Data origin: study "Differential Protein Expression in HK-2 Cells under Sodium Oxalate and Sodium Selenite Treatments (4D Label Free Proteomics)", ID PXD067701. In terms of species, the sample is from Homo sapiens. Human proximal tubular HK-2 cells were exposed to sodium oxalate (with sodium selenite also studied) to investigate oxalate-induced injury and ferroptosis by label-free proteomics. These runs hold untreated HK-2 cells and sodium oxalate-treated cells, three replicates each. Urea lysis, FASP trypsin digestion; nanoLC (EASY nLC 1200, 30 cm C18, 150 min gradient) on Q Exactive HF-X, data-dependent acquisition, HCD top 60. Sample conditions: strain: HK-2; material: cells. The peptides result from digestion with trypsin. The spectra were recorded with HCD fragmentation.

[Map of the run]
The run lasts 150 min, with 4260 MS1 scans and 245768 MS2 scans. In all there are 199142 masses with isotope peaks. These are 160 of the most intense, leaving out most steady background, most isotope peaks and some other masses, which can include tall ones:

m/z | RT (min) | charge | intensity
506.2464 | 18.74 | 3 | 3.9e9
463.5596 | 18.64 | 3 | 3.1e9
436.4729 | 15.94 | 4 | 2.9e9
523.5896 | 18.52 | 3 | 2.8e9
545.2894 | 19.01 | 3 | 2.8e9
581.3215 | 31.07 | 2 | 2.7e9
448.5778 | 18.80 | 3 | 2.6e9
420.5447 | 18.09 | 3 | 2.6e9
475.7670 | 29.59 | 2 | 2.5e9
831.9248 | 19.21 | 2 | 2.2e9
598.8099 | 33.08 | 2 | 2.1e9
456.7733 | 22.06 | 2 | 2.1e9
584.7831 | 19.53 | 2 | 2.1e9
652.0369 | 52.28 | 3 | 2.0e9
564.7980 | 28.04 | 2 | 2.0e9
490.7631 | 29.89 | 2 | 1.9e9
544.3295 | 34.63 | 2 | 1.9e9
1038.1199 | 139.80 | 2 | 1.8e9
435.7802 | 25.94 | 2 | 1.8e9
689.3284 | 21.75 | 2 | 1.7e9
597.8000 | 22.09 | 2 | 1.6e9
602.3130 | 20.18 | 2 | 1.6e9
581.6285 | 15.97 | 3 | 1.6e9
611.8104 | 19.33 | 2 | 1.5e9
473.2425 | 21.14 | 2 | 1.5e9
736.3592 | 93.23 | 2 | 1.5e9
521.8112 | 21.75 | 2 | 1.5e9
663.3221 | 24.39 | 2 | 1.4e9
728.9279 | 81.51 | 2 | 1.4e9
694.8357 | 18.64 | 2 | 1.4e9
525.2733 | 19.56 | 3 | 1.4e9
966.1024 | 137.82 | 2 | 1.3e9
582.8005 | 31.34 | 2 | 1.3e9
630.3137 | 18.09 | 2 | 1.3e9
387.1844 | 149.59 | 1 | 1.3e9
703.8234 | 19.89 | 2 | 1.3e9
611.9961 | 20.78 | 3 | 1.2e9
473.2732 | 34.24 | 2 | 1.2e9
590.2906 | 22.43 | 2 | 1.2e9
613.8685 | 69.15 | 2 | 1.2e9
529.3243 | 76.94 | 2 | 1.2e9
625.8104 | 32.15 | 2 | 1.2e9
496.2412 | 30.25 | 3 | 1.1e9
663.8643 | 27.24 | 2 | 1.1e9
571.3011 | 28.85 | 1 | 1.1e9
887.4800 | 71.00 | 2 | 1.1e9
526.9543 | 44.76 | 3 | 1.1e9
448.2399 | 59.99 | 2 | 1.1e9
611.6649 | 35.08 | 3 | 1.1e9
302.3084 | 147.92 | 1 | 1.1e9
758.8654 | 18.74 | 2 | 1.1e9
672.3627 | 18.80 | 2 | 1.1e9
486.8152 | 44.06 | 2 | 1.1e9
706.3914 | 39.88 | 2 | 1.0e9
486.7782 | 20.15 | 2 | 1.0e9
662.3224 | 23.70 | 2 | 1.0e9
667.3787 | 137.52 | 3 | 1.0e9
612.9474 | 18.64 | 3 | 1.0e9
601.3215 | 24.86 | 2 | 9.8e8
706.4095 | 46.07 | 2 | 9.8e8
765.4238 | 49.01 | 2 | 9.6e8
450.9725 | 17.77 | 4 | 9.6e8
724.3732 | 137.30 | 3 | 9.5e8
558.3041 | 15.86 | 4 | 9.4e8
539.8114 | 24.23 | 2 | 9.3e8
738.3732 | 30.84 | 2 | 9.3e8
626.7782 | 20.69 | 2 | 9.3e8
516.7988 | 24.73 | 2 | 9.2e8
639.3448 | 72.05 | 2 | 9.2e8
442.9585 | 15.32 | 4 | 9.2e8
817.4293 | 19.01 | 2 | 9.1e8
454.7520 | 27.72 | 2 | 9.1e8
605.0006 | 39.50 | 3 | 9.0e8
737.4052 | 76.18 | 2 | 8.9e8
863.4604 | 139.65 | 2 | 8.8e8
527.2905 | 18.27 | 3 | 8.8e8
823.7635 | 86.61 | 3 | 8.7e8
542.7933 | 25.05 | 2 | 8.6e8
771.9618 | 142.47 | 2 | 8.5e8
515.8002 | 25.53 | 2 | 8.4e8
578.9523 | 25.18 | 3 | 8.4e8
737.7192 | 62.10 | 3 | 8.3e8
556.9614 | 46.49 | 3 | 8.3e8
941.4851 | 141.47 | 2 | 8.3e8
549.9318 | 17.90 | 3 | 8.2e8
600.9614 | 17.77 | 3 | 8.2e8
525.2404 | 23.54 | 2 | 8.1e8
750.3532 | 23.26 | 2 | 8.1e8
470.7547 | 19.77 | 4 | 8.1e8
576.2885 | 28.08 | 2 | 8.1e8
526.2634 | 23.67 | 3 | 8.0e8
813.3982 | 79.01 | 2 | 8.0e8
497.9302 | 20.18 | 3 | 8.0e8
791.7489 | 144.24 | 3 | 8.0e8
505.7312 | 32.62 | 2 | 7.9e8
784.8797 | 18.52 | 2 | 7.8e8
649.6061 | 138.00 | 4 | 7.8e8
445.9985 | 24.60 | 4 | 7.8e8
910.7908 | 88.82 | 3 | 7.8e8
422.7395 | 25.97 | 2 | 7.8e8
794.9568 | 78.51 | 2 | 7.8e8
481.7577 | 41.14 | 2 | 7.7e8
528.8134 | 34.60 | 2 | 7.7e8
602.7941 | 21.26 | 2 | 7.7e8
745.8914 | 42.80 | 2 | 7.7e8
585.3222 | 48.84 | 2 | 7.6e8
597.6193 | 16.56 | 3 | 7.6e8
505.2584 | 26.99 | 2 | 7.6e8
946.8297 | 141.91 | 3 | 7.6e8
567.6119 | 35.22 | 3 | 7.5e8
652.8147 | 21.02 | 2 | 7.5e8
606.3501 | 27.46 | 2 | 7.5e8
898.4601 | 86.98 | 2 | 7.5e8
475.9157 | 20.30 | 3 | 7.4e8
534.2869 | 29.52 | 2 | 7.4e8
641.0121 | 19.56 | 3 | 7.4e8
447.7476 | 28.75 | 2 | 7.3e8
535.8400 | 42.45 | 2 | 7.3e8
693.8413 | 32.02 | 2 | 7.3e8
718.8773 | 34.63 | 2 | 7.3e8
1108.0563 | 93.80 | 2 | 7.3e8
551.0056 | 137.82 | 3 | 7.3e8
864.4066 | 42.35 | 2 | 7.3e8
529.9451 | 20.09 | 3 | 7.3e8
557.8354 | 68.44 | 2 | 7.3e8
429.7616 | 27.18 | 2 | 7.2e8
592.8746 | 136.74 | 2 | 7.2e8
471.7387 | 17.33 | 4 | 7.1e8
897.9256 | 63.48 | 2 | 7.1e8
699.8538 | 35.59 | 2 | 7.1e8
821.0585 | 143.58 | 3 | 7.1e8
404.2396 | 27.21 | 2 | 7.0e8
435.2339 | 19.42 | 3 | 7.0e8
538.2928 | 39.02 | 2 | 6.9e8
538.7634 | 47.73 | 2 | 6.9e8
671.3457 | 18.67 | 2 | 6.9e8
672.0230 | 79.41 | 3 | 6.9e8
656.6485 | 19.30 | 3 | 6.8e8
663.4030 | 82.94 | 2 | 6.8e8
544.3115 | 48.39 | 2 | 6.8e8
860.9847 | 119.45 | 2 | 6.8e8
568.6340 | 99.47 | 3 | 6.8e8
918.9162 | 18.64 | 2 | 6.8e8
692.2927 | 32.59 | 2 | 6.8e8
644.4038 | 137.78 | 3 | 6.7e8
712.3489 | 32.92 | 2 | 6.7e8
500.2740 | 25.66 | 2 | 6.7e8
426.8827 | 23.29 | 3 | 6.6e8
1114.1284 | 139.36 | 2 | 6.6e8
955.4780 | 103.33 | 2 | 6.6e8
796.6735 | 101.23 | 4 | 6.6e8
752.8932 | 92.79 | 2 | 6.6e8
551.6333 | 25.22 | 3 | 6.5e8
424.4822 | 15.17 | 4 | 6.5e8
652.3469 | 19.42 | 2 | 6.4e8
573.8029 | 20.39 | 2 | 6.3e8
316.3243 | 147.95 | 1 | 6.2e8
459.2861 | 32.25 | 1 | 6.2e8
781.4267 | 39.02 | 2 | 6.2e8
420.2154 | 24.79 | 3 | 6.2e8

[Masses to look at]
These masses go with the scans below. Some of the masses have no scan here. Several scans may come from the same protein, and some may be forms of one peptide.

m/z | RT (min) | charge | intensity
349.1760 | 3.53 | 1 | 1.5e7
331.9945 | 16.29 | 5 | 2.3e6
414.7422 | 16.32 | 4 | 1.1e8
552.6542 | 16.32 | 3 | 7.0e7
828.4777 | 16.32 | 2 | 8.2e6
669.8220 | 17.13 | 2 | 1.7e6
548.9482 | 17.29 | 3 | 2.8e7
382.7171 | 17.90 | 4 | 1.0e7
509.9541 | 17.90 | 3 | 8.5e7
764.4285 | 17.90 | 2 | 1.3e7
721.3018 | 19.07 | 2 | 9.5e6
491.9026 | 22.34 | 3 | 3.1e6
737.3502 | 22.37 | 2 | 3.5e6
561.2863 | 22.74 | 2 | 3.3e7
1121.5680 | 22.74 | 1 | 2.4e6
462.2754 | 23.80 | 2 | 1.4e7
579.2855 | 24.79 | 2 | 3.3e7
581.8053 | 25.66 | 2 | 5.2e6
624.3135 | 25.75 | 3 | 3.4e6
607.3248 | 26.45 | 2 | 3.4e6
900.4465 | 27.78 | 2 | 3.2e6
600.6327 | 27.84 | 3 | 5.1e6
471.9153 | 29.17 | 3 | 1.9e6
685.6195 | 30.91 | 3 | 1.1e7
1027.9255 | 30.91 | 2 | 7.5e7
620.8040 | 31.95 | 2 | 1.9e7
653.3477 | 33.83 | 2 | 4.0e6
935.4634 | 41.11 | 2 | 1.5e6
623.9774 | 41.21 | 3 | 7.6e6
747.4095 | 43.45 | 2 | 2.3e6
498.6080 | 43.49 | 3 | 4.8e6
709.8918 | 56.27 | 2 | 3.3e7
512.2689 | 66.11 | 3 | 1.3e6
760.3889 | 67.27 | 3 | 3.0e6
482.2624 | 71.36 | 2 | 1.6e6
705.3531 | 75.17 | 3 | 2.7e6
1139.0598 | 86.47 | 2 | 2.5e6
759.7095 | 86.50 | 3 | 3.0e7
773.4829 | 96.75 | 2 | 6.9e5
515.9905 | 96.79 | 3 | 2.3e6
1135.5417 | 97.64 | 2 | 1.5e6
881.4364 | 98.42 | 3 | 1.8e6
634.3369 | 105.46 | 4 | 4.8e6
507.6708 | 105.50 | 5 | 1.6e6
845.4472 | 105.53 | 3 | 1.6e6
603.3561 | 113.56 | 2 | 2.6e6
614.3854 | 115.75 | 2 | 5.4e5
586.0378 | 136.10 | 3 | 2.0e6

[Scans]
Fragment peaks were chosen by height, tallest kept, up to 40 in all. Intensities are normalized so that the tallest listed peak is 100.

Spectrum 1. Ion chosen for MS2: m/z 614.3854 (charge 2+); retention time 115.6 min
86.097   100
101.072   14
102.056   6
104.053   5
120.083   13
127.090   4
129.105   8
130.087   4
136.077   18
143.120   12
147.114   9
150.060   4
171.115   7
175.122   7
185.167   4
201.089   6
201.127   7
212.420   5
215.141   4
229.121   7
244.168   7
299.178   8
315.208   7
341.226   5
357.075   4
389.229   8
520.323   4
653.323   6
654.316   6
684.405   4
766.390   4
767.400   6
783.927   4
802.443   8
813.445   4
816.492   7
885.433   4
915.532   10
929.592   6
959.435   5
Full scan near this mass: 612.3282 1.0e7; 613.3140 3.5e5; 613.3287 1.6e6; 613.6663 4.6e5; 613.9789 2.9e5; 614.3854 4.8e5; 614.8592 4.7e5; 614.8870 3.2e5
Identified fragments: 86.097 imm L/I; 101.072 imm Q; 120.083 imm F; 129.105 y1-H2O; 130.087 y1-NH3; 143.120 a2; 147.114 y1; 171.115 b2; 244.168 y2; 299.178 b3; 315.208 y3; 929.592 y8
Possible peptides:
- AVQLLQFLAPK	probable
Protein: Testis-expressed protein 10 (TEX10, Q9NXF1)

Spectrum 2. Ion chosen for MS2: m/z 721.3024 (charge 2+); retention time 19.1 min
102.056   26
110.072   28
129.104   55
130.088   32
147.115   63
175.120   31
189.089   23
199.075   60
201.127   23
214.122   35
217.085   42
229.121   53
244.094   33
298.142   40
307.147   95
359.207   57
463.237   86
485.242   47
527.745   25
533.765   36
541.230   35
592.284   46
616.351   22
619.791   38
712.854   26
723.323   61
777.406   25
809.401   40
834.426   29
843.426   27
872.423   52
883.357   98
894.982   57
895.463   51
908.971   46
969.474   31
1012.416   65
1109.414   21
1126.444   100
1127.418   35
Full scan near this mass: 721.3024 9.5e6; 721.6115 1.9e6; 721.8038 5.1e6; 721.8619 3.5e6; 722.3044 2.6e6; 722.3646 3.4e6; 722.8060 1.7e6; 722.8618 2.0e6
Identified fragments: 102.056 a1; 129.104 y1-H2O; 130.088 y1-NH3; 147.115 y1; 189.089 a2; 199.075 b2-H2O; 214.122 internal VN; 217.085 b2; 244.094 internal NE; 298.142 b3-H2O; 307.147 y2; 463.237 y4; 541.230 b5-H2O; 592.284 y5; 723.323 y6; 883.357 y7; 1109.414 y9-NH3; 1126.444 y9
Possible peptides:
- ESVNEC[+57.0215]MEGVC[+57.0215]K	confident
Protein: Enhancer of rudimentary homolog (ERH, P84090)

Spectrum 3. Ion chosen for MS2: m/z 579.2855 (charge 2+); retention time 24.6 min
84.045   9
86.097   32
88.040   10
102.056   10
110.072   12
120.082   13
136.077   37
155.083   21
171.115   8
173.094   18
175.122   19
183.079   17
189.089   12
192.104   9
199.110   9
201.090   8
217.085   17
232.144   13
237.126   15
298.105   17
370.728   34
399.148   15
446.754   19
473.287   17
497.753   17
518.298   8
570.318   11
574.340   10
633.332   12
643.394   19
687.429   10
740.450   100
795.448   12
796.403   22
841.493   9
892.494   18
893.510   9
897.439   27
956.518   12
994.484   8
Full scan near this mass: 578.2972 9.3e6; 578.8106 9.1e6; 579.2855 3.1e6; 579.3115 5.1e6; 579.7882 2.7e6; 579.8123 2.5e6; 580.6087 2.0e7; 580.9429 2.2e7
Identified fragments: 84.045 imm E-H2O; 86.097 imm L/I; 88.040 imm D; 102.056 imm E; 136.077 imm Y; 175.122 y1; 497.753 y8^2; 518.298 y4; 633.332 y5; 796.403 y6; 897.439 y7; 994.484 y8
Possible peptides:
- YPTYDLTER	confident
Protein: Protein DEK (DEK, P35659)

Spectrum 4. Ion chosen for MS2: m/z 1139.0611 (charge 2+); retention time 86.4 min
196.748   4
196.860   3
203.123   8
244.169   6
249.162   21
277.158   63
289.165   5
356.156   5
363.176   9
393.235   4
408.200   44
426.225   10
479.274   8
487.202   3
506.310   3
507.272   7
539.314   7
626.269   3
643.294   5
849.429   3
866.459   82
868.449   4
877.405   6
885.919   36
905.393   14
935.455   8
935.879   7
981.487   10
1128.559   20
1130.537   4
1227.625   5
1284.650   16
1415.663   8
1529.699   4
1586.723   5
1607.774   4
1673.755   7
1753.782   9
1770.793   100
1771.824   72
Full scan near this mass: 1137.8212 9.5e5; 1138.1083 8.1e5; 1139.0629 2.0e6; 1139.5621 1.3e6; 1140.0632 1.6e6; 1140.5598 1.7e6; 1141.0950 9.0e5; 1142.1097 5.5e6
Identified fragments: 249.162 a2; 277.158 b2; 289.165 y2; 408.200 b3; 426.225 y3; 479.274 a4; 487.202 internal PSGNM; 507.272 b4; 539.314 y4; 849.429 y7-NH3; 866.459 y7; 877.405 y16-NH3^2; 885.919 y16^2; 935.455 y17^2; 981.487 y8; 1128.559 y9; 1130.537 prec-NH3^2; 1227.625 y10; 1284.650 y11; 1415.663 y12; 1529.699 y13; 1586.723 y14; 1673.755 y15; 1753.782 y16-NH3
Possible peptides:
- YIMVPSGNMGVFDPTEIHNR	confident
Protein: Protein cornichon homolog 4 (CNIH4, Q9P003)

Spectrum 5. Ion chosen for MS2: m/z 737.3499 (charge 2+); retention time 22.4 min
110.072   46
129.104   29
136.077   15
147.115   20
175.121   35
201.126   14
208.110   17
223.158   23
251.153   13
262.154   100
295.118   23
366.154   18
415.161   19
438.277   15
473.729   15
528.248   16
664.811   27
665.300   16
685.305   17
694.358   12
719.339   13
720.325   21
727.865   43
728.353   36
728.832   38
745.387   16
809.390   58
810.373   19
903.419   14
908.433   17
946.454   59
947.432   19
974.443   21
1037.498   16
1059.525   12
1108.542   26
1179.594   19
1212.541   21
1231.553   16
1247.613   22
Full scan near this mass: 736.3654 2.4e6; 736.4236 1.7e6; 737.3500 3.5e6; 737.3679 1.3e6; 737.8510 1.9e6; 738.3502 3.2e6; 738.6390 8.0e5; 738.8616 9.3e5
Identified fragments: 110.072 imm H; 175.121 y1; 223.158 internal LH-CO; 251.153 internal LH; 262.154 y2; 415.161 b4; 473.729 y8^2; 528.248 b5; 665.300 b6; 728.353 prec-H2O^2; 728.832 prec-NH3^2; 809.390 y7; 946.454 y8; 1059.525 y9; 1212.541 b11
Possible peptides:
- DANNLHGFEVDSR	probable
Protein: DNA-directed RNA polymerases I, II, and III subunit RPABC3 (POLR2H, P52434)

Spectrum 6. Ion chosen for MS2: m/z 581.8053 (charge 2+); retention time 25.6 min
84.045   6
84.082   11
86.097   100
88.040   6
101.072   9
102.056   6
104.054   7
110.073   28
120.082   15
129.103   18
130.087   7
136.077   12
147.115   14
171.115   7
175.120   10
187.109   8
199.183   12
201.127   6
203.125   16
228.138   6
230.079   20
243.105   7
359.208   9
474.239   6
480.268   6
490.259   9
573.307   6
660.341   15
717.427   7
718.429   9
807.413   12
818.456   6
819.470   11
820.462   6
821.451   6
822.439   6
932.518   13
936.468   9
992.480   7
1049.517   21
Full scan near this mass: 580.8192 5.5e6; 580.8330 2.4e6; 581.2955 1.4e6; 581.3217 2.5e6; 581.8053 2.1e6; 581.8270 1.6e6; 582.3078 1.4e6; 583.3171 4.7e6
Identified fragments: 86.097 imm L/I; 88.040 imm D; 120.082 imm F; 171.115 b2; 175.120 y1; 187.109 internal SV; 228.138 b3; 359.208 y3; 474.239 y4; 573.307 y5; 660.341 y6; 807.413 y7; 992.480 y10; 1049.517 y11
Possible peptides:
- IGGGAFSVDSPR	confident
Protein: Inner nuclear membrane protein Man1 (LEMD3, Q9Y2U8)

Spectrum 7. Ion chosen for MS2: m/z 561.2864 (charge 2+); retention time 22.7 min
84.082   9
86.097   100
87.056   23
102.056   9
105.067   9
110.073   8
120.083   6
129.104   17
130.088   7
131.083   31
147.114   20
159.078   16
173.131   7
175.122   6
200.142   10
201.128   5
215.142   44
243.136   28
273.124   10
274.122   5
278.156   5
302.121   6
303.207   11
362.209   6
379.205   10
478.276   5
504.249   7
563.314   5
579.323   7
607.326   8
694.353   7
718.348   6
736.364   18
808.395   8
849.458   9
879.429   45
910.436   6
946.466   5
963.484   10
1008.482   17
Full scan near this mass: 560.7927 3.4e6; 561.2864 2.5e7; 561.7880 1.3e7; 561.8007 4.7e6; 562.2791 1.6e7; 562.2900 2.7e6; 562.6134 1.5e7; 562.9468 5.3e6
Identified fragments: 84.082 imm K-NH3; 86.097 imm L/I; 87.056 imm N; 102.056 imm E; 129.104 y1-H2O; 130.088 y1-NH3; 131.083 a2; 147.114 y1; 159.078 b2; 215.142 internal LE-CO; 243.136 internal LE; 273.124 b3; 278.156 y2; 379.205 y3; 478.276 y4; 607.326 y5; 718.348 y6-H2O; 736.364 y6; 849.458 y7; 946.466 y8-NH3; 963.484 y8
Possible peptides:
- SANLEEVTMK	confident
Protein: Protein DEK (DEK, P35659)

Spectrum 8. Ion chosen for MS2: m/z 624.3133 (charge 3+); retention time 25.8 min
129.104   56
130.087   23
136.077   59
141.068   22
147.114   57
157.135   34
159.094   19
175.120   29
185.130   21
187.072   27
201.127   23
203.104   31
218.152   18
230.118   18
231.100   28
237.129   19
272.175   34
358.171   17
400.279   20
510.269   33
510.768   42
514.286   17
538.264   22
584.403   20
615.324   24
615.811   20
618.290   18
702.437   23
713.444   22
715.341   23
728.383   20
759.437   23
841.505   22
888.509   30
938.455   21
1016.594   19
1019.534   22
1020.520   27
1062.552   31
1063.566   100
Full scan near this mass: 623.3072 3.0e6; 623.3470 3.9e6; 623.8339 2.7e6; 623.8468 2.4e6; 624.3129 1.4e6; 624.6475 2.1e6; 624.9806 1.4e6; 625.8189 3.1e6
Identified fragments: 129.104 y1-H2O; 130.087 y1-NH3; 136.077 imm Y; 147.114 y1; 159.094 imm W; 187.072 b2; 358.171 internal NKD; 618.290 prec-H2O^3; 1063.566 y8
Possible peptides:
- ADTQTYQPYNKDWIK	possible
Protein: Enhancer of rudimentary homolog (ERH, P84090), if the peptide is right

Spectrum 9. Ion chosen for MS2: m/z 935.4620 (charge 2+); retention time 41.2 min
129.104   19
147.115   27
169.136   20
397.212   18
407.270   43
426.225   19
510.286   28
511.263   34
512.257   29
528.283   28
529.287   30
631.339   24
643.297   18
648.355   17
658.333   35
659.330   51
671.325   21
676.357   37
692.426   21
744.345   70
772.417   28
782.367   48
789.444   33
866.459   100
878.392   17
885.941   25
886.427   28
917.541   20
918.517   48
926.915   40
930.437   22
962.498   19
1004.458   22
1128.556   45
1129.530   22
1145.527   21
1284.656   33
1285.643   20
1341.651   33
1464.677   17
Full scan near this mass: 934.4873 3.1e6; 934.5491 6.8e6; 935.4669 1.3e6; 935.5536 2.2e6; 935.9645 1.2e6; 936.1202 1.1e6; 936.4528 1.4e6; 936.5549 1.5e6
Compared with scan 4, the neutral mass is about 407.20 Da lighter. Shared peaks include scan 4's y3, y7, y9 and y11.
Identified fragments: 169.136 a2; 426.225 y3; 643.297 b7; 782.367 b15-H2O^2; 866.459 y7; 885.941 y16^2; 1004.458 b10; 1128.556 y9; 1284.656 y11
Possible peptides:
- VPSGNMGVFDPTEIHNR	probable
Protein: Protein cornichon homolog 4 (CNIH4, Q9P003)

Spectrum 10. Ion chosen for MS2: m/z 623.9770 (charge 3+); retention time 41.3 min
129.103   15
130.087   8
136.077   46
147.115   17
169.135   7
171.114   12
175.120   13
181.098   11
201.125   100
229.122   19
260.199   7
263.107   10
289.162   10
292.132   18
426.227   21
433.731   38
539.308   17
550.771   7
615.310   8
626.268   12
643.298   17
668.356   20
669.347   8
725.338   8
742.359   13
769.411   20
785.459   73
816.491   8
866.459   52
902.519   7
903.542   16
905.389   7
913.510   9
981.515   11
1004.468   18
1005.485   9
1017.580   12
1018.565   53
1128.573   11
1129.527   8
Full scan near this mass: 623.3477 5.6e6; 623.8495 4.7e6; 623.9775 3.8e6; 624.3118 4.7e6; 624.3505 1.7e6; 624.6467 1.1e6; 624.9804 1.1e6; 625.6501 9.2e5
Same neutral mass as scan 9, in a different charge state and at about the same time. Shared peaks include that scan's b7, b10, y3, y7 and y9.
Identified fragments: 169.135 a2; 175.120 y1; 289.162 y2; 426.227 y3; 433.731 y7^2; 539.308 y4; 626.268 b7-NH3; 643.298 b7; 668.356 y5; 725.338 b8-NH3; 742.359 b8; 769.411 y6; 866.459 y7; 1004.468 b10; 1128.573 y9
Possible peptides:
- VPSGNMGVFDPTEIHNR	confident
Protein: Protein cornichon homolog 4 (CNIH4, Q9P003)

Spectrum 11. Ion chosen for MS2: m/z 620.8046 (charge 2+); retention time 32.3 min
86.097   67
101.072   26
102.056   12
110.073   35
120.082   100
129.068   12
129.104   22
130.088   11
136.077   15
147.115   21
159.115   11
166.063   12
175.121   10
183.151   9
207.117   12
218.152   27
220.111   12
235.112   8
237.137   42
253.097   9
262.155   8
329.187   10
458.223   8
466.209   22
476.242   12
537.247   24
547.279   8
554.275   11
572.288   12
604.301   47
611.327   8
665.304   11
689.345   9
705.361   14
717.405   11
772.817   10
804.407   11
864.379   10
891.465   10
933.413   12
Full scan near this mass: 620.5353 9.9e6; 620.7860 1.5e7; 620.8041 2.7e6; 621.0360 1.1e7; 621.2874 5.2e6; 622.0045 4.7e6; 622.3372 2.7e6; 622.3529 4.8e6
Identified fragments: 86.097 imm L/I; 101.072 imm Q; 120.082 imm F; 175.121 y1; 262.155 y2; 329.187 internal QSL; 705.361 y6; 891.465 y8
Possible peptides:
- DSFSVQSLDSR	likely
Protein: TATA element modulatory factor (TMF1, P82094), if the peptide is right

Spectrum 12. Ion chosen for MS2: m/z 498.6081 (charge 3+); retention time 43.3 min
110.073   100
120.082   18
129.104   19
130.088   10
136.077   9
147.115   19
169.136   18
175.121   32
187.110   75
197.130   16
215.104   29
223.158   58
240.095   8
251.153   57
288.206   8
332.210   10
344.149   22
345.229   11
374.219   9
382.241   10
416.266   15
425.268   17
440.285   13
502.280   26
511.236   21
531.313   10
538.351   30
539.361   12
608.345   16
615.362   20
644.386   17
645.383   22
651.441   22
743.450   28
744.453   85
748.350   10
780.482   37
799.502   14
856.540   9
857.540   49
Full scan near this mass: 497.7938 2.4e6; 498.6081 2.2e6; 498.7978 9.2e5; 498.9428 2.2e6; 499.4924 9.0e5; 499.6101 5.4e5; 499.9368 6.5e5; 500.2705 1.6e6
Identified fragments: 110.073 imm H; 175.121 y1; 374.219 y3; 502.280 y4; 511.236 b4; 615.362 y5; 748.350 b7-H2O
Possible peptides:
- HEMLPASLIQAQR	probable
Protein: 6-phosphogluconate dehydrogenase, decarboxylating (PGD, P52209)

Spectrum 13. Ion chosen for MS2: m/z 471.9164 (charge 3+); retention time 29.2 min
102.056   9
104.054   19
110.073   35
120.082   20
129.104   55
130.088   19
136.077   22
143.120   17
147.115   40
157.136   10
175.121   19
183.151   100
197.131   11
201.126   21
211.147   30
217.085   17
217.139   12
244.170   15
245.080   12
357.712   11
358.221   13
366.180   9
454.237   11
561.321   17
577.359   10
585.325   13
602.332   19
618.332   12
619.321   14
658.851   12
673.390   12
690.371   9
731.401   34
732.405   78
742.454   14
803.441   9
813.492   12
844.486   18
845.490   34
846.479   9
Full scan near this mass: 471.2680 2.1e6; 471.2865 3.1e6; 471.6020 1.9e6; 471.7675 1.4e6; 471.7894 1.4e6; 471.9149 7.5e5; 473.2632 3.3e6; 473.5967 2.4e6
Identified fragments: 102.056 imm E; 110.073 imm H; 175.121 y1; 217.085 a2; 245.080 b2; 561.321 y4; 585.325 y9^2; 690.371 y5; 803.441 y6
Possible peptides:
- DETHKLESWLR	likely
Protein: Testis-expressed protein 10 (TEX10, Q9NXF1), if the peptide is right

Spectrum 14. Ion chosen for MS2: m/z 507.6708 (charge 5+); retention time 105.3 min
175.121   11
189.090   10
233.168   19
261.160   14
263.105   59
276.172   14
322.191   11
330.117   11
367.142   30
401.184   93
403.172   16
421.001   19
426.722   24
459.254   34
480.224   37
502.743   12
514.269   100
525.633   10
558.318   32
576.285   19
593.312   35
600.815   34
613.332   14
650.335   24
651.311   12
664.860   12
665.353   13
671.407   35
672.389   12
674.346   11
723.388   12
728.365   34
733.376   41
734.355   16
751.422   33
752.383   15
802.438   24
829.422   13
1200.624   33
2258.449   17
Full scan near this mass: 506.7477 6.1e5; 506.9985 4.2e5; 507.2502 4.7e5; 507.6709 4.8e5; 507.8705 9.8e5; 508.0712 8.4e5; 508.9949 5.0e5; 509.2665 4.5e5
Identified fragments: 175.121 y1; 276.172 internal FK; 322.191 y2; 401.184 b3; 459.254 y3; 514.269 b4; 525.633 y13^3; 558.318 y4; 600.815 y10^2; 613.332 b5; 664.860 y11^2; 671.407 y5; 674.346 y17^3; 728.365 b6; 802.438 y6; 829.422 b7; 1200.624 y10
Possible peptides:
- REDIVDTMVFKPSDVMLVHFR	confident
Protein: Ataxin-2-like protein (ATXN2L, Q8WWM7)

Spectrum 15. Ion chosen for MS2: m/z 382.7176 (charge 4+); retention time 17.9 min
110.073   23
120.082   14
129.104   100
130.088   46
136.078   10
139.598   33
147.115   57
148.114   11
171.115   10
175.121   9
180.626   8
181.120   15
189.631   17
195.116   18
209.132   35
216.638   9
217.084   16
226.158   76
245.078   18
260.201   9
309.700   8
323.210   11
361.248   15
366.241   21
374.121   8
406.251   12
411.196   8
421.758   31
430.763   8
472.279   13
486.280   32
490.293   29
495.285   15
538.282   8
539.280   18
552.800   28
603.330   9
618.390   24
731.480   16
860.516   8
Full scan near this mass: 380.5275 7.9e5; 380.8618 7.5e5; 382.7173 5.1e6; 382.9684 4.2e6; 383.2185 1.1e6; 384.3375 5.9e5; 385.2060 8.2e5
Identified fragments: 129.104 y1-H2O; 130.088 y1-NH3; 147.115 y1; 195.116 internal PP; 209.132 b2-NH3; 217.084 internal TD; 226.158 b2; 245.078 internal DE; 260.201 y2; 309.700 y5^2; 323.210 b3; 361.248 y3; 366.241 y6^2; 374.121 internal DEE; 406.251 b4-H2O; 411.196 internal PPTD; 421.758 y7-H2O^2; 430.763 y7^2; 472.279 y4-H2O; 486.280 y8-H2O^2; 490.293 y4; 495.285 y8^2; 552.800 y9^2; 603.330 y10^2; 618.390 y5; 731.480 y6; 860.516 y7
Possible peptides:
- KPPTDEELKETIK	confident
Protein: Protein DEK (DEK, P35659)

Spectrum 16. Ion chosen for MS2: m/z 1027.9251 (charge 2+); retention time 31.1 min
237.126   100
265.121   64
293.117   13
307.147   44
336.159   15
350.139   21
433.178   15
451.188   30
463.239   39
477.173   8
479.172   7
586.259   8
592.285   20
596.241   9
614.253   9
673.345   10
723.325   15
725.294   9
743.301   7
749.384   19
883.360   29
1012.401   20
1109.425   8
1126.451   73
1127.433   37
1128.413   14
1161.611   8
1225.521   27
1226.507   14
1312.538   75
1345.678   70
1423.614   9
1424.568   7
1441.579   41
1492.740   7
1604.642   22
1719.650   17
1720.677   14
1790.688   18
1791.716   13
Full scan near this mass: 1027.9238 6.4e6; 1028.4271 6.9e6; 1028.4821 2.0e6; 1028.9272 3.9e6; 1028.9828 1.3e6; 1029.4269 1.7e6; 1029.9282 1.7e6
Compared with scan 2, the neutral mass is about 613.25 Da heavier. Shared peaks include that scan's y2, y4, y5, y6, y7 and y9.
Identified fragments: 237.126 a2; 265.121 b2; 293.117 internal YE; 307.147 y2; 336.159 b3; 350.139 internal YAD; 433.178 b4-H2O; 451.188 b4; 463.239 y4; 586.259 a5; 592.285 y5; 596.241 b5-H2O; 614.253 b5; 723.325 y6; 725.294 b6-H2O; 743.301 b6; 883.360 y7; 1012.401 y8; 1109.425 y9-NH3; 1126.451 y9; 1225.521 y10; 1312.538 y11; 1424.568 y12-NH3; 1441.579 y12; 1604.642 y13; 1719.650 y14; 1790.688 y15
Possible peptides:
- TYADYESVNEC[+57.0215]MEGVC[+57.0215]K	confident
Protein: Enhancer of rudimentary homolog (ERH, P84090)

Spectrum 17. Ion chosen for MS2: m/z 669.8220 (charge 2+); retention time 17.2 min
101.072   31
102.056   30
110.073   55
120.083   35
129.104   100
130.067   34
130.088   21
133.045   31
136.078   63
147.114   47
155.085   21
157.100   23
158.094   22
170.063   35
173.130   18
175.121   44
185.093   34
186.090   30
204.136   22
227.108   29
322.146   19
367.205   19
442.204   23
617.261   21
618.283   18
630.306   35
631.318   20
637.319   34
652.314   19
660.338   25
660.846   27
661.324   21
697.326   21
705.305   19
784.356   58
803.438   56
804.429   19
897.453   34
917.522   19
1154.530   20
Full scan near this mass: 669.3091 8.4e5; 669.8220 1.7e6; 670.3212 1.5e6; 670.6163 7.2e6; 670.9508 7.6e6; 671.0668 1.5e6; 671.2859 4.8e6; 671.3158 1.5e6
Identified fragments: 101.072 imm Q; 102.056 imm E; 129.104 y1-H2O; 130.088 y1-NH3; 136.078 imm Y; 147.114 y1; 157.100 a2; 185.093 b2; 204.136 y2; 367.205 y3; 442.204 b4; 697.326 y6; 784.356 y7; 897.453 y8; 1154.530 y10
Possible peptides:
- SPEQISSQDYGK	probable
Protein: Interferon-induced, double-stranded RNA-activated protein kinase (EIF2AK2, P19525)

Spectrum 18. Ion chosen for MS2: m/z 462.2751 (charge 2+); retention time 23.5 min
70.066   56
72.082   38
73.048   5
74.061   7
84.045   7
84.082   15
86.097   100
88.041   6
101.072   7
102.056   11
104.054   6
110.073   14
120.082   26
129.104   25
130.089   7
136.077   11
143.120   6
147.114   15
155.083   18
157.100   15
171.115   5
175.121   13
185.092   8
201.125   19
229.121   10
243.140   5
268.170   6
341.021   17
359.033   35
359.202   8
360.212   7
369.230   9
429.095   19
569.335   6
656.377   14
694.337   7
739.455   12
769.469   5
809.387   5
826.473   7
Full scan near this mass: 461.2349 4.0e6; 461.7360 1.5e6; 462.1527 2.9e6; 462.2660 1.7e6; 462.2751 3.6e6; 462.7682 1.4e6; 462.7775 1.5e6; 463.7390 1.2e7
Identified fragments: 70.066 imm P; 86.097 imm L/I; 155.083 b2; 175.121 y1; 268.170 b3; 369.230 y3; 569.335 y5; 656.377 y6; 769.469 y7; 826.473 y8
Possible peptides:
- PGLSSLPPR	confident
Protein: Ataxin-2-like protein (ATXN2L, Q8WWM7)

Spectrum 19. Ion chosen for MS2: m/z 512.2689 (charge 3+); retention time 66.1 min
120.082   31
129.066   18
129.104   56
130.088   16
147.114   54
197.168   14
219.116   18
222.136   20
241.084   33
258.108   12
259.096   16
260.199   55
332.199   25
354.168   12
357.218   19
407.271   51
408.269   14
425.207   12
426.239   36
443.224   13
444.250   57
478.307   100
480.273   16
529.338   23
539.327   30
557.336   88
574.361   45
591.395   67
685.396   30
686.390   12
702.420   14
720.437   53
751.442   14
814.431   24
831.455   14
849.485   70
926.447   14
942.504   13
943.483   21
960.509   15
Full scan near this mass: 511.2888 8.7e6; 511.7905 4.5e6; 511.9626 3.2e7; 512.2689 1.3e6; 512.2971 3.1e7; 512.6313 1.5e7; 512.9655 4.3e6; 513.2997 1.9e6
Identified fragments: no ion series assigned
Possible peptides: no peptide assigned

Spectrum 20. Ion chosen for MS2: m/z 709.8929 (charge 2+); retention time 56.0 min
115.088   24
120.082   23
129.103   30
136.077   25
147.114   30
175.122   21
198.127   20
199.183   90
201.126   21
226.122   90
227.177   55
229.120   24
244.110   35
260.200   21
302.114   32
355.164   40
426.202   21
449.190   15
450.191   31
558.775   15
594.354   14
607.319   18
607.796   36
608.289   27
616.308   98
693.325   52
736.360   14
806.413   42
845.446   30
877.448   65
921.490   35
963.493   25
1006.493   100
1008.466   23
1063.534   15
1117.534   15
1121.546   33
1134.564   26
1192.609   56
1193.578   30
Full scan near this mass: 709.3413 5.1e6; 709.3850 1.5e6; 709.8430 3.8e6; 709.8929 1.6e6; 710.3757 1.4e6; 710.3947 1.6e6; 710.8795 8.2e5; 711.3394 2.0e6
Against scan 7, the neutral mass is about 297.21 Da heavier. The peaks in common include scan 7's y1, y5, y6 and y8.
Identified fragments: 129.103 y1-H2O; 147.114 y1; 199.183 a2; 227.177 b2; 607.319 y5; 736.360 y6; 963.493 y8; 1121.546 y10; 1192.609 y11
Possible peptides:
- LLASANLEEVTMK	confident
Protein: Protein DEK (DEK, P35659)

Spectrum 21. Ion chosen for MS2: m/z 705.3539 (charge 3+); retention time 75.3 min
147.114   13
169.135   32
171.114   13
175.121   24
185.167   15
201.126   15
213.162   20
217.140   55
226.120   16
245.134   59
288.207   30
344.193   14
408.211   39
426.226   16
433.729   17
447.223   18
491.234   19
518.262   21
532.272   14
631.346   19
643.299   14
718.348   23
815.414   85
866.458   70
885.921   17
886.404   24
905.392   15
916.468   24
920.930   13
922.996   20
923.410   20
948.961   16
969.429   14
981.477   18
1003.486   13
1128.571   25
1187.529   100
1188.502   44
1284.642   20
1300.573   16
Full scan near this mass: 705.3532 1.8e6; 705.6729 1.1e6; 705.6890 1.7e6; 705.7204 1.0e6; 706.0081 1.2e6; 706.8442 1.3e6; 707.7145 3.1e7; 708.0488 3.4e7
Compared with scan 4, the neutral mass is about 163.07 Da lighter. Recurring here: that scan's y3, y7, y8, y9, y11 and y16^2. Moved by the same mass: that scan's b3 to 245.134 (b2 here).
Identified fragments: 175.121 y1; 217.140 a2; 245.134 b2; 408.211 y3-H2O; 426.226 y3; 433.729 y7^2; 491.234 y8^2; 866.458 y7; 885.921 y16^2; 981.477 y8; 1128.571 y9; 1284.642 y11
Possible peptides:
- IMVPSGNMGVFDPTEIHNR	probable
Protein: Protein cornichon homolog 4 (CNIH4, Q9P003)

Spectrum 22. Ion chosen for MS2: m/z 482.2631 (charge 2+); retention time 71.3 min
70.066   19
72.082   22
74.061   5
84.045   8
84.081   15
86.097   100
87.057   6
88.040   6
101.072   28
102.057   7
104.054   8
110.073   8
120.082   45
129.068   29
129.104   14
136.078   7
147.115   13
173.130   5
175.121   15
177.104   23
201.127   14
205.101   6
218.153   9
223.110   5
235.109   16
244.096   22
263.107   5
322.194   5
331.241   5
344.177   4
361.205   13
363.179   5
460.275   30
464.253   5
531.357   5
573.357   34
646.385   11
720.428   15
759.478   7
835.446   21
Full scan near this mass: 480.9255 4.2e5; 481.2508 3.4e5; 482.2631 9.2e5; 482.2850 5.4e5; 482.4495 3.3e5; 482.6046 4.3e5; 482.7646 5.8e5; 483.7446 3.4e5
Identified fragments: 72.082 imm V; 86.097 imm L/I; 88.040 imm D; 101.072 a2; 120.082 imm F; 129.068 b2; 175.121 y1; 235.109 internal DF-CO; 244.096 b3; 263.107 internal DF; 344.177 y2-NH3; 361.205 y2; 460.275 y3; 573.357 y4; 720.428 y5; 835.446 y6
Possible peptides:
- GADFLVWR	confident
Protein: Inner nuclear membrane protein Man1 (LEMD3, Q9Y2U8)

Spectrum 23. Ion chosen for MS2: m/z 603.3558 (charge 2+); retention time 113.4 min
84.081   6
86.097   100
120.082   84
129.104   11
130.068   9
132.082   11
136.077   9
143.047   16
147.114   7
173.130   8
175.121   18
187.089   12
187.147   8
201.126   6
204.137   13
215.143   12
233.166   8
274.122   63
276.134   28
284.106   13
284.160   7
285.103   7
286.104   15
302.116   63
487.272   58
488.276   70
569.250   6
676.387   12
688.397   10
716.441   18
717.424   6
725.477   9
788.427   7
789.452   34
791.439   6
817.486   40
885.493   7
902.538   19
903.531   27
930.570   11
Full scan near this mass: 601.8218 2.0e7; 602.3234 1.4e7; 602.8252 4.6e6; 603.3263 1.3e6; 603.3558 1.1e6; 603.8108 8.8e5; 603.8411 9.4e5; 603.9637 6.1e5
Identified fragments: 86.097 imm L/I; 120.082 imm F; 175.121 y1; 276.134 b3; 716.441 y6; 817.486 y7; 930.570 y8
Possible peptides:
- GAFLTLSILDR	likely
Protein: Proteasome subunit beta type-2 (PSMB2, P49721), if the peptide is right

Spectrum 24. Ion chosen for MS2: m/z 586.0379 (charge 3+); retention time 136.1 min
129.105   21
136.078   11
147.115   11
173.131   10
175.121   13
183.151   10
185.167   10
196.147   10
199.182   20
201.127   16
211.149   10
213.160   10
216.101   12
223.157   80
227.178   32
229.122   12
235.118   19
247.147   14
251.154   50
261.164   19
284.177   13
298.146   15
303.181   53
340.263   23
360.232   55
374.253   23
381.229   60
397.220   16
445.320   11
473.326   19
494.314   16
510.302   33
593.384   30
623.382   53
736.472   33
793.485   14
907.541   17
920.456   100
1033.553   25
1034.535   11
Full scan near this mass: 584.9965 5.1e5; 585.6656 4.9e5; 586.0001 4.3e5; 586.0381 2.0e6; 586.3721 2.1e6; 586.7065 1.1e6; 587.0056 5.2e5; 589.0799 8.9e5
Identified fragments: 129.105 y1-H2O; 147.115 y1; 183.151 a2; 211.149 b2; 284.177 y2; 340.263 internal LIL; 381.229 y3; 494.314 y4; 510.302 b5; 593.384 y5; 623.382 b6; 736.472 b7; 907.541 y8
Possible peptides:
- IPAEVLILNSIVLPHK	confident
Protein: Mannose-1-phosphate guanylyltransferase regulatory subunit alpha (GMPPA, Q96IJ6)

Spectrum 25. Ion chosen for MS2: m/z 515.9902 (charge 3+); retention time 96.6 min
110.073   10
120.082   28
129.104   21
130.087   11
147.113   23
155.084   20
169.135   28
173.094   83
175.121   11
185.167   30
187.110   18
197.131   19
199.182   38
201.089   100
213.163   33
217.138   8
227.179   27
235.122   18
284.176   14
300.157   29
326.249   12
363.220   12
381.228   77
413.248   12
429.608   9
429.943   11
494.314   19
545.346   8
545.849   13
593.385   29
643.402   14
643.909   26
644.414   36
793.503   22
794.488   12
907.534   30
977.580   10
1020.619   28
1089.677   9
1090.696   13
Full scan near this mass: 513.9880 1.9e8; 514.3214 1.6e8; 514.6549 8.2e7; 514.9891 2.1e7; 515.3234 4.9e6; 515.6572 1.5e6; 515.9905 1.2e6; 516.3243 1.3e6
Compared with scan 24, this peptide measures about 210.14 Da lighter. Recurring here: scan 24's y1, y2, y3, y4, y5 and y8. Shifted by that mass: scan 24's b5 to 300.157 (b3 here), b6 to 413.248 (b4 here).
Identified fragments: 110.073 imm H; 129.104 y1-H2O; 130.087 y1-NH3; 147.113 y1; 173.094 a2; 185.167 internal VL-CO; 199.182 internal LI-CO; 201.089 b2; 213.163 internal VL; 227.179 internal LI; 235.122 internal PH; 284.176 y2; 300.157 b3; 326.249 internal VLI; 363.220 y3-H2O; 381.228 y3; 413.248 b4; 494.314 y4; 593.385 y5; 793.503 y7; 907.534 y8; 1020.619 y9
Possible peptides:
- AEVLILNSIVLPHK	confident
Protein: Mannose-1-phosphate guanylyltransferase regulatory subunit alpha (GMPPA, Q96IJ6)

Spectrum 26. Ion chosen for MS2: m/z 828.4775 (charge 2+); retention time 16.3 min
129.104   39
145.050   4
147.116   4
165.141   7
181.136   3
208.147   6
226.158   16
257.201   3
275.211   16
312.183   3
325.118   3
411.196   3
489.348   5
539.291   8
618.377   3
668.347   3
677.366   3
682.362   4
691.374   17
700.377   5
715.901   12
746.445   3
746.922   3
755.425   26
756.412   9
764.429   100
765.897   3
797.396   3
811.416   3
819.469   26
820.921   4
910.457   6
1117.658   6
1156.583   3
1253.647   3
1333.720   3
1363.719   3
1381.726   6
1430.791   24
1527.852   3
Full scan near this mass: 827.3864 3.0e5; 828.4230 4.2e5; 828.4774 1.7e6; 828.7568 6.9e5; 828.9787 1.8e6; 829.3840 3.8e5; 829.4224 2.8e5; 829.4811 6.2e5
Against scan 15, the neutral mass is about 128.10 Da heavier. Recurring here: scan 15's b2 and y1. Shifted by that mass: scan 15's y3 to 489.348 (y4 here).
Identified fragments: 129.104 y1-H2O; 147.116 y1; 208.147 b2-H2O; 226.158 b2; 257.201 y2-H2O; 275.211 y2; 411.196 internal PPTD; 489.348 y4; 539.291 b5; 668.347 b6; 682.362 b12-H2O^2; 691.374 b12^2; 715.901 y12^2; 746.922 b13-NH3^2; 755.425 b13^2; 764.429 y13^2; 819.469 prec-H2O^2; 910.457 b8; 1117.658 y9; 1333.720 y11; 1363.719 b12-H2O; 1381.726 b12; 1430.791 y12; 1527.852 y13
Possible peptides:
- KPPTDEELKETIKK	confident
Protein: Protein DEK (DEK, P35659)

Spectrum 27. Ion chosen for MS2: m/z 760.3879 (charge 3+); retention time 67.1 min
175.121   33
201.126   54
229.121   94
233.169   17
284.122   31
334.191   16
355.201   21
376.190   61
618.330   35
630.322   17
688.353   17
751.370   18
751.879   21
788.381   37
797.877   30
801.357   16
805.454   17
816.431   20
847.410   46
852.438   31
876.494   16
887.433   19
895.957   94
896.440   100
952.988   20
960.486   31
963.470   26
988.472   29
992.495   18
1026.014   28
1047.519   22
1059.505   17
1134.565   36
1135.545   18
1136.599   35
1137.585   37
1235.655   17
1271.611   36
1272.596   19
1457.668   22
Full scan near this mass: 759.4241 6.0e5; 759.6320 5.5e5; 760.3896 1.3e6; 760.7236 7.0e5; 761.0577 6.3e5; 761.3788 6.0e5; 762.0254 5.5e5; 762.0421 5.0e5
Identified fragments: 175.121 y1; 201.126 a2; 229.121 b2; 334.191 internal PVH; 376.190 b3; 618.330 y6; 797.877 y15^2; 847.410 y16^2; 887.433 y17-NH3^2; 960.486 y10; 1026.014 y19^2; 1047.519 y11; 1134.565 y12; 1271.611 y13
Possible peptides:
- VEFLPVHWHSSLGGDATGVDR	confident
Protein: SEC23-interacting protein (SEC23IP, Q9Y6Y8)

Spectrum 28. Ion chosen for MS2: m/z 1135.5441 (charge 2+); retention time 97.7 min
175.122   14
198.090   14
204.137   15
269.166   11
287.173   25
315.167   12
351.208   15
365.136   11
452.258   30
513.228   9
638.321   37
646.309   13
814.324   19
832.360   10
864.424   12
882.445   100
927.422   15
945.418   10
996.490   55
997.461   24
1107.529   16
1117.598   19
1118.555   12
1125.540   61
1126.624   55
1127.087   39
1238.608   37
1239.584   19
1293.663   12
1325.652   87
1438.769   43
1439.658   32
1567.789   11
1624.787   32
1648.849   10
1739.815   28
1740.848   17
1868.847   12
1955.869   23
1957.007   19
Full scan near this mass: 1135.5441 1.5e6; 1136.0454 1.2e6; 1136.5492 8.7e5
Identified fragments: 198.090 b3-H2O; 204.137 y2; 287.173 a4; 315.167 b4; 351.208 y3; 452.258 y4; 513.228 b6-H2O; 638.321 y6; 814.324 b9-H2O; 864.424 y8-H2O; 882.445 y8; 927.422 b10-H2O; 945.418 b10; 996.490 y9; 1107.529 y10-H2O; 1125.540 y10; 1238.608 y11; 1325.652 y12; 1567.789 y14; 1624.787 y15; 1739.815 y16; 1868.847 y17; 1955.869 y18
Possible peptides:
- GTGVSEDGELSIENPFGETFGK	confident
Protein: Inner nuclear membrane protein Man1 (LEMD3, Q9Y2U8)

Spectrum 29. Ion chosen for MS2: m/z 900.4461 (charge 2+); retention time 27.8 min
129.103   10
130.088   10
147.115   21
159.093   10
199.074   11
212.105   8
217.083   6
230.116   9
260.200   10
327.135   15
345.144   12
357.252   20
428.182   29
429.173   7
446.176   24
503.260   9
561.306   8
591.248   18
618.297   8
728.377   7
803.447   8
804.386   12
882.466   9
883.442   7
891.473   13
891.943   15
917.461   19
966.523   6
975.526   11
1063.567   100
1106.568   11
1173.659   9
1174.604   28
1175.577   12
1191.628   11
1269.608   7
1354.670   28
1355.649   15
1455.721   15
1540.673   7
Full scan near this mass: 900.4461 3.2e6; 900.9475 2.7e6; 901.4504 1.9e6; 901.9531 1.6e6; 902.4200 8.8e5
Identified fragments: 129.103 y1-H2O; 130.088 y1-NH3; 147.115 y1; 159.093 imm W; 199.074 b2-H2O; 212.105 internal TQ-H2O; 217.083 b2; 230.116 internal TQ; 260.200 y2; 327.135 b3-H2O; 345.144 b3; 428.182 b4-H2O; 429.173 b4-NH3; 561.306 y4; 591.248 b5-H2O; 618.297 internal PYNKD; 728.377 y11^2; 803.447 y6; 891.943 prec-NH3^2; 966.523 y7; 1063.567 y8; 1174.604 y9-NH3; 1191.628 y9; 1354.670 y10; 1455.721 y11; 1540.673 b12
Possible peptides:
- DTQTYQPYNKDWIK	confident
Protein: Enhancer of rudimentary homolog (ERH, P84090)

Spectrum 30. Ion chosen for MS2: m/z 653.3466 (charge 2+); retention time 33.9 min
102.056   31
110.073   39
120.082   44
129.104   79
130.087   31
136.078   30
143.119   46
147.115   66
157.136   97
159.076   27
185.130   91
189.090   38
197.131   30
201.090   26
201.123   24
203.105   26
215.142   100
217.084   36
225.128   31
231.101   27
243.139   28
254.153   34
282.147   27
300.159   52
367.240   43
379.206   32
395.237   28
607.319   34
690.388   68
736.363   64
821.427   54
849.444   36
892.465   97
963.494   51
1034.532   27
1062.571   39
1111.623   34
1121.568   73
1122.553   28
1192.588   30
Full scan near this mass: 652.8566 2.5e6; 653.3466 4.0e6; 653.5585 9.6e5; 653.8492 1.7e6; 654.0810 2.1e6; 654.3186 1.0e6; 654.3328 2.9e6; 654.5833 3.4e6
Against scan 20, this peptide measures about 113.09 Da lighter. Recurring here: scan 20's y1, y5, y6, y8 and y10.
Identified fragments: 102.056 imm E; 129.104 y1-H2O; 130.087 y1-NH3; 147.115 y1; 157.136 a2; 185.130 b2; 254.153 b3-H2O; 379.206 y3; 607.319 y5; 736.363 y6; 849.444 y7; 963.494 y8; 1034.532 y9; 1121.568 y10
Possible peptides:
- LASANLEEVTMK	confident
Protein: Protein DEK (DEK, P35659)

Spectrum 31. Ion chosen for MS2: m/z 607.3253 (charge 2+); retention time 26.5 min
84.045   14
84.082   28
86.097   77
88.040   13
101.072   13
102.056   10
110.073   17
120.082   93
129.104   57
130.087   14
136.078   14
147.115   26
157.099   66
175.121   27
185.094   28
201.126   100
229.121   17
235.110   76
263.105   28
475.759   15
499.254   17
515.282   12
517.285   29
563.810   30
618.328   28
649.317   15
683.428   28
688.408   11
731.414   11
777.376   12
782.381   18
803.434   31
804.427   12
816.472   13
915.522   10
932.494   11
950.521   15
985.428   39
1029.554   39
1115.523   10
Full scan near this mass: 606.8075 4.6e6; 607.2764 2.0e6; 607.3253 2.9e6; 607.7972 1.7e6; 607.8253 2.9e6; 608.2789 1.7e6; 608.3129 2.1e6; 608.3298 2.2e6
Identified fragments: 84.082 imm K-NH3; 86.097 imm L/I; 129.104 y1-H2O; 130.087 y1-NH3; 147.115 y1; 157.099 a2; 185.094 b2; 515.282 y9^2; 517.285 y4; 563.810 y10^2; 618.328 y5; 731.414 y6; 777.376 b8-NH3; 932.494 y8; 1029.554 y9
Possible peptides:
- SPPNSLTPC[+57.0215]LK	confident
Protein: Inner nuclear membrane protein Man1 (LEMD3, Q9Y2U8)

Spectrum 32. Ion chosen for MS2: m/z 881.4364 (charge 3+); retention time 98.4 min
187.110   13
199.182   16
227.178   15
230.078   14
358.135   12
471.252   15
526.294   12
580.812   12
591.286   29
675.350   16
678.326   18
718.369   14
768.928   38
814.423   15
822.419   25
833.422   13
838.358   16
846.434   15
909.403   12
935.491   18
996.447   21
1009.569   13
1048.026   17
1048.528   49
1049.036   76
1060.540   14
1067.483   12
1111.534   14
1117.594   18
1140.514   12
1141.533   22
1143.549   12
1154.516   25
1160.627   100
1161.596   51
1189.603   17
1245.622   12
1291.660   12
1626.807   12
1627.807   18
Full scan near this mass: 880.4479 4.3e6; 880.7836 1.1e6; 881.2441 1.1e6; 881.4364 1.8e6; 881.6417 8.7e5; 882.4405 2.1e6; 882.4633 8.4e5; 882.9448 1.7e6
Identified fragments: 678.326 y5; 814.423 b15-NH3^2; 838.358 y6; 909.403 y7; 1626.807 b15-H2O; 1627.807 b15-NH3
Possible peptides:
- SSLHLMQTSFQLLSASAC[+57.0215]PEYNR with an M+2 precursor	possible
Protein: TATA element modulatory factor (TMF1, P82094), if the peptide is right

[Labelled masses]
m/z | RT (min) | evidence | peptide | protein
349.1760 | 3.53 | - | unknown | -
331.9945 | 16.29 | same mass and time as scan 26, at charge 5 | KPPTDEELKETIKK | DEK
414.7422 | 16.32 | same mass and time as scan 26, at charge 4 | KPPTDEELKETIKK | DEK
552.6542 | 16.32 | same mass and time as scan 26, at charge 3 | KPPTDEELKETIKK | DEK
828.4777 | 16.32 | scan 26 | KPPTDEELKETIKK | DEK
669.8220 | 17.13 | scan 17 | SPEQISSQDYGK | EIF2AK2
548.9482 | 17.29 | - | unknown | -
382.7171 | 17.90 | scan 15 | KPPTDEELKETIK | DEK
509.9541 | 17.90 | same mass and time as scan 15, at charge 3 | KPPTDEELKETIK | DEK
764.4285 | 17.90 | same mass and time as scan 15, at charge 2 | KPPTDEELKETIK | DEK
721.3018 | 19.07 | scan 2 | ESVNEC[+57.0215]MEGVC[+57.0215]K | ERH
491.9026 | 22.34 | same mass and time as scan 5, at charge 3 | DANNLHGFEVDSR | POLR2H
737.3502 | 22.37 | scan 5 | DANNLHGFEVDSR | POLR2H
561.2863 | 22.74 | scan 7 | SANLEEVTMK | DEK
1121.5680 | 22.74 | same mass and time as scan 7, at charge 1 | SANLEEVTMK | DEK
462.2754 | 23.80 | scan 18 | PGLSSLPPR | ATXN2L
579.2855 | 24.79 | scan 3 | YPTYDLTER | DEK
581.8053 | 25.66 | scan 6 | IGGGAFSVDSPR | LEMD3
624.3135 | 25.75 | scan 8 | ADTQTYQPYNKDWIK (uncertain) | ERH, if the peptide is right
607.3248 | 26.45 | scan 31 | SPPNSLTPC[+57.0215]LK | LEMD3
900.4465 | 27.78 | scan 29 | DTQTYQPYNKDWIK | ERH
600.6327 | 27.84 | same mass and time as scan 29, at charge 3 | DTQTYQPYNKDWIK | ERH
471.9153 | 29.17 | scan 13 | DETHKLESWLR (uncertain) | TEX10, if the peptide is right
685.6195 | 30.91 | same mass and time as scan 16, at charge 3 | TYADYESVNEC[+57.0215]MEGVC[+57.0215]K | ERH
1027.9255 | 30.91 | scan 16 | TYADYESVNEC[+57.0215]MEGVC[+57.0215]K | ERH
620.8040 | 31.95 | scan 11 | DSFSVQSLDSR (uncertain) | TMF1, if the peptide is right
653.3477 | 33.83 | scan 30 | LASANLEEVTMK | DEK
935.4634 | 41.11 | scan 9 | VPSGNMGVFDPTEIHNR | CNIH4
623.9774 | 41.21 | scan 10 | VPSGNMGVFDPTEIHNR | CNIH4
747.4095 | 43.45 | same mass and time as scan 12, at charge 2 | HEMLPASLIQAQR | PGD
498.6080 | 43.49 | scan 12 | HEMLPASLIQAQR | PGD
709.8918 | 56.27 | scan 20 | LLASANLEEVTMK | DEK
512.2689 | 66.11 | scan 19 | unknown | -
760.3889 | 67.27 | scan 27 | VEFLPVHWHSSLGGDATGVDR | SEC23IP
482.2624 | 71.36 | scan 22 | GADFLVWR | LEMD3
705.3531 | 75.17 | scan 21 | IMVPSGNMGVFDPTEIHNR | CNIH4
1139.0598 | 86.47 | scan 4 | YIMVPSGNMGVFDPTEIHNR | CNIH4
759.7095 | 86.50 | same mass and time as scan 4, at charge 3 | YIMVPSGNMGVFDPTEIHNR | CNIH4
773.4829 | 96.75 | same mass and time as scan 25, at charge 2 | AEVLILNSIVLPHK | GMPPA
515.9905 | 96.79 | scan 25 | AEVLILNSIVLPHK | GMPPA
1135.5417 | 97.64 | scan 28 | GTGVSEDGELSIENPFGETFGK | LEMD3
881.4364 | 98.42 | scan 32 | SSLHLMQTSFQLLSASAC[+57.0215]PEYNR with an M+2 precursor (uncertain) | TMF1, if the peptide is right
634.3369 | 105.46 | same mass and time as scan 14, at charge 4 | REDIVDTMVFKPSDVMLVHFR | ATXN2L
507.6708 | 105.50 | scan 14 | REDIVDTMVFKPSDVMLVHFR | ATXN2L
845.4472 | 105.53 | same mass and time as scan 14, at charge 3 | REDIVDTMVFKPSDVMLVHFR | ATXN2L
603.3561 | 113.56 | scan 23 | GAFLTLSILDR (uncertain) | PSMB2, if the peptide is right
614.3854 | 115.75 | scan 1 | AVQLLQFLAPK | TEX10
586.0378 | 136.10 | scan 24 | IPAEVLILNSIVLPHK | GMPPA

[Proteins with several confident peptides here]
- Scans 2, 16 and 29: 3 peptides of Enhancer of rudimentary homolog (ERH, P84090). These scans cover residues 18-34 and 75-88 of its 104 residues. Scan 8 may belong here too.
- Scans 3, 7, 15, 20, 26 and 30: 6 peptides of Protein DEK (DEK, P35659). These scans cover residues 318-344 and 354-362 of its 375 residues.
- Scans 4, 9, 10 and 21: 3 peptides of Protein cornichon homolog 4 (CNIH4, Q9P003). These scans cover residues 85-104 of its 139 residues.
- Scans 6, 22, 28 and 31: 4 peptides of Inner nuclear membrane protein Man1 (LEMD3, Q9Y2U8). These scans cover residues 393-404, 497-518, 739-746 and 777-787 of its 911 residues.
- Scans 14 and 18: 2 peptides of Ataxin-2-like protein (ATXN2L, Q8WWM7). These scans cover residues 176-196 and 374-382 of its 1075 residues.
- Scans 24 and 25: 2 peptides of Mannose-1-phosphate guanylyltransferase regulatory subunit alpha (GMPPA, Q96IJ6). These scans cover residues 393-408 of its 420 residues.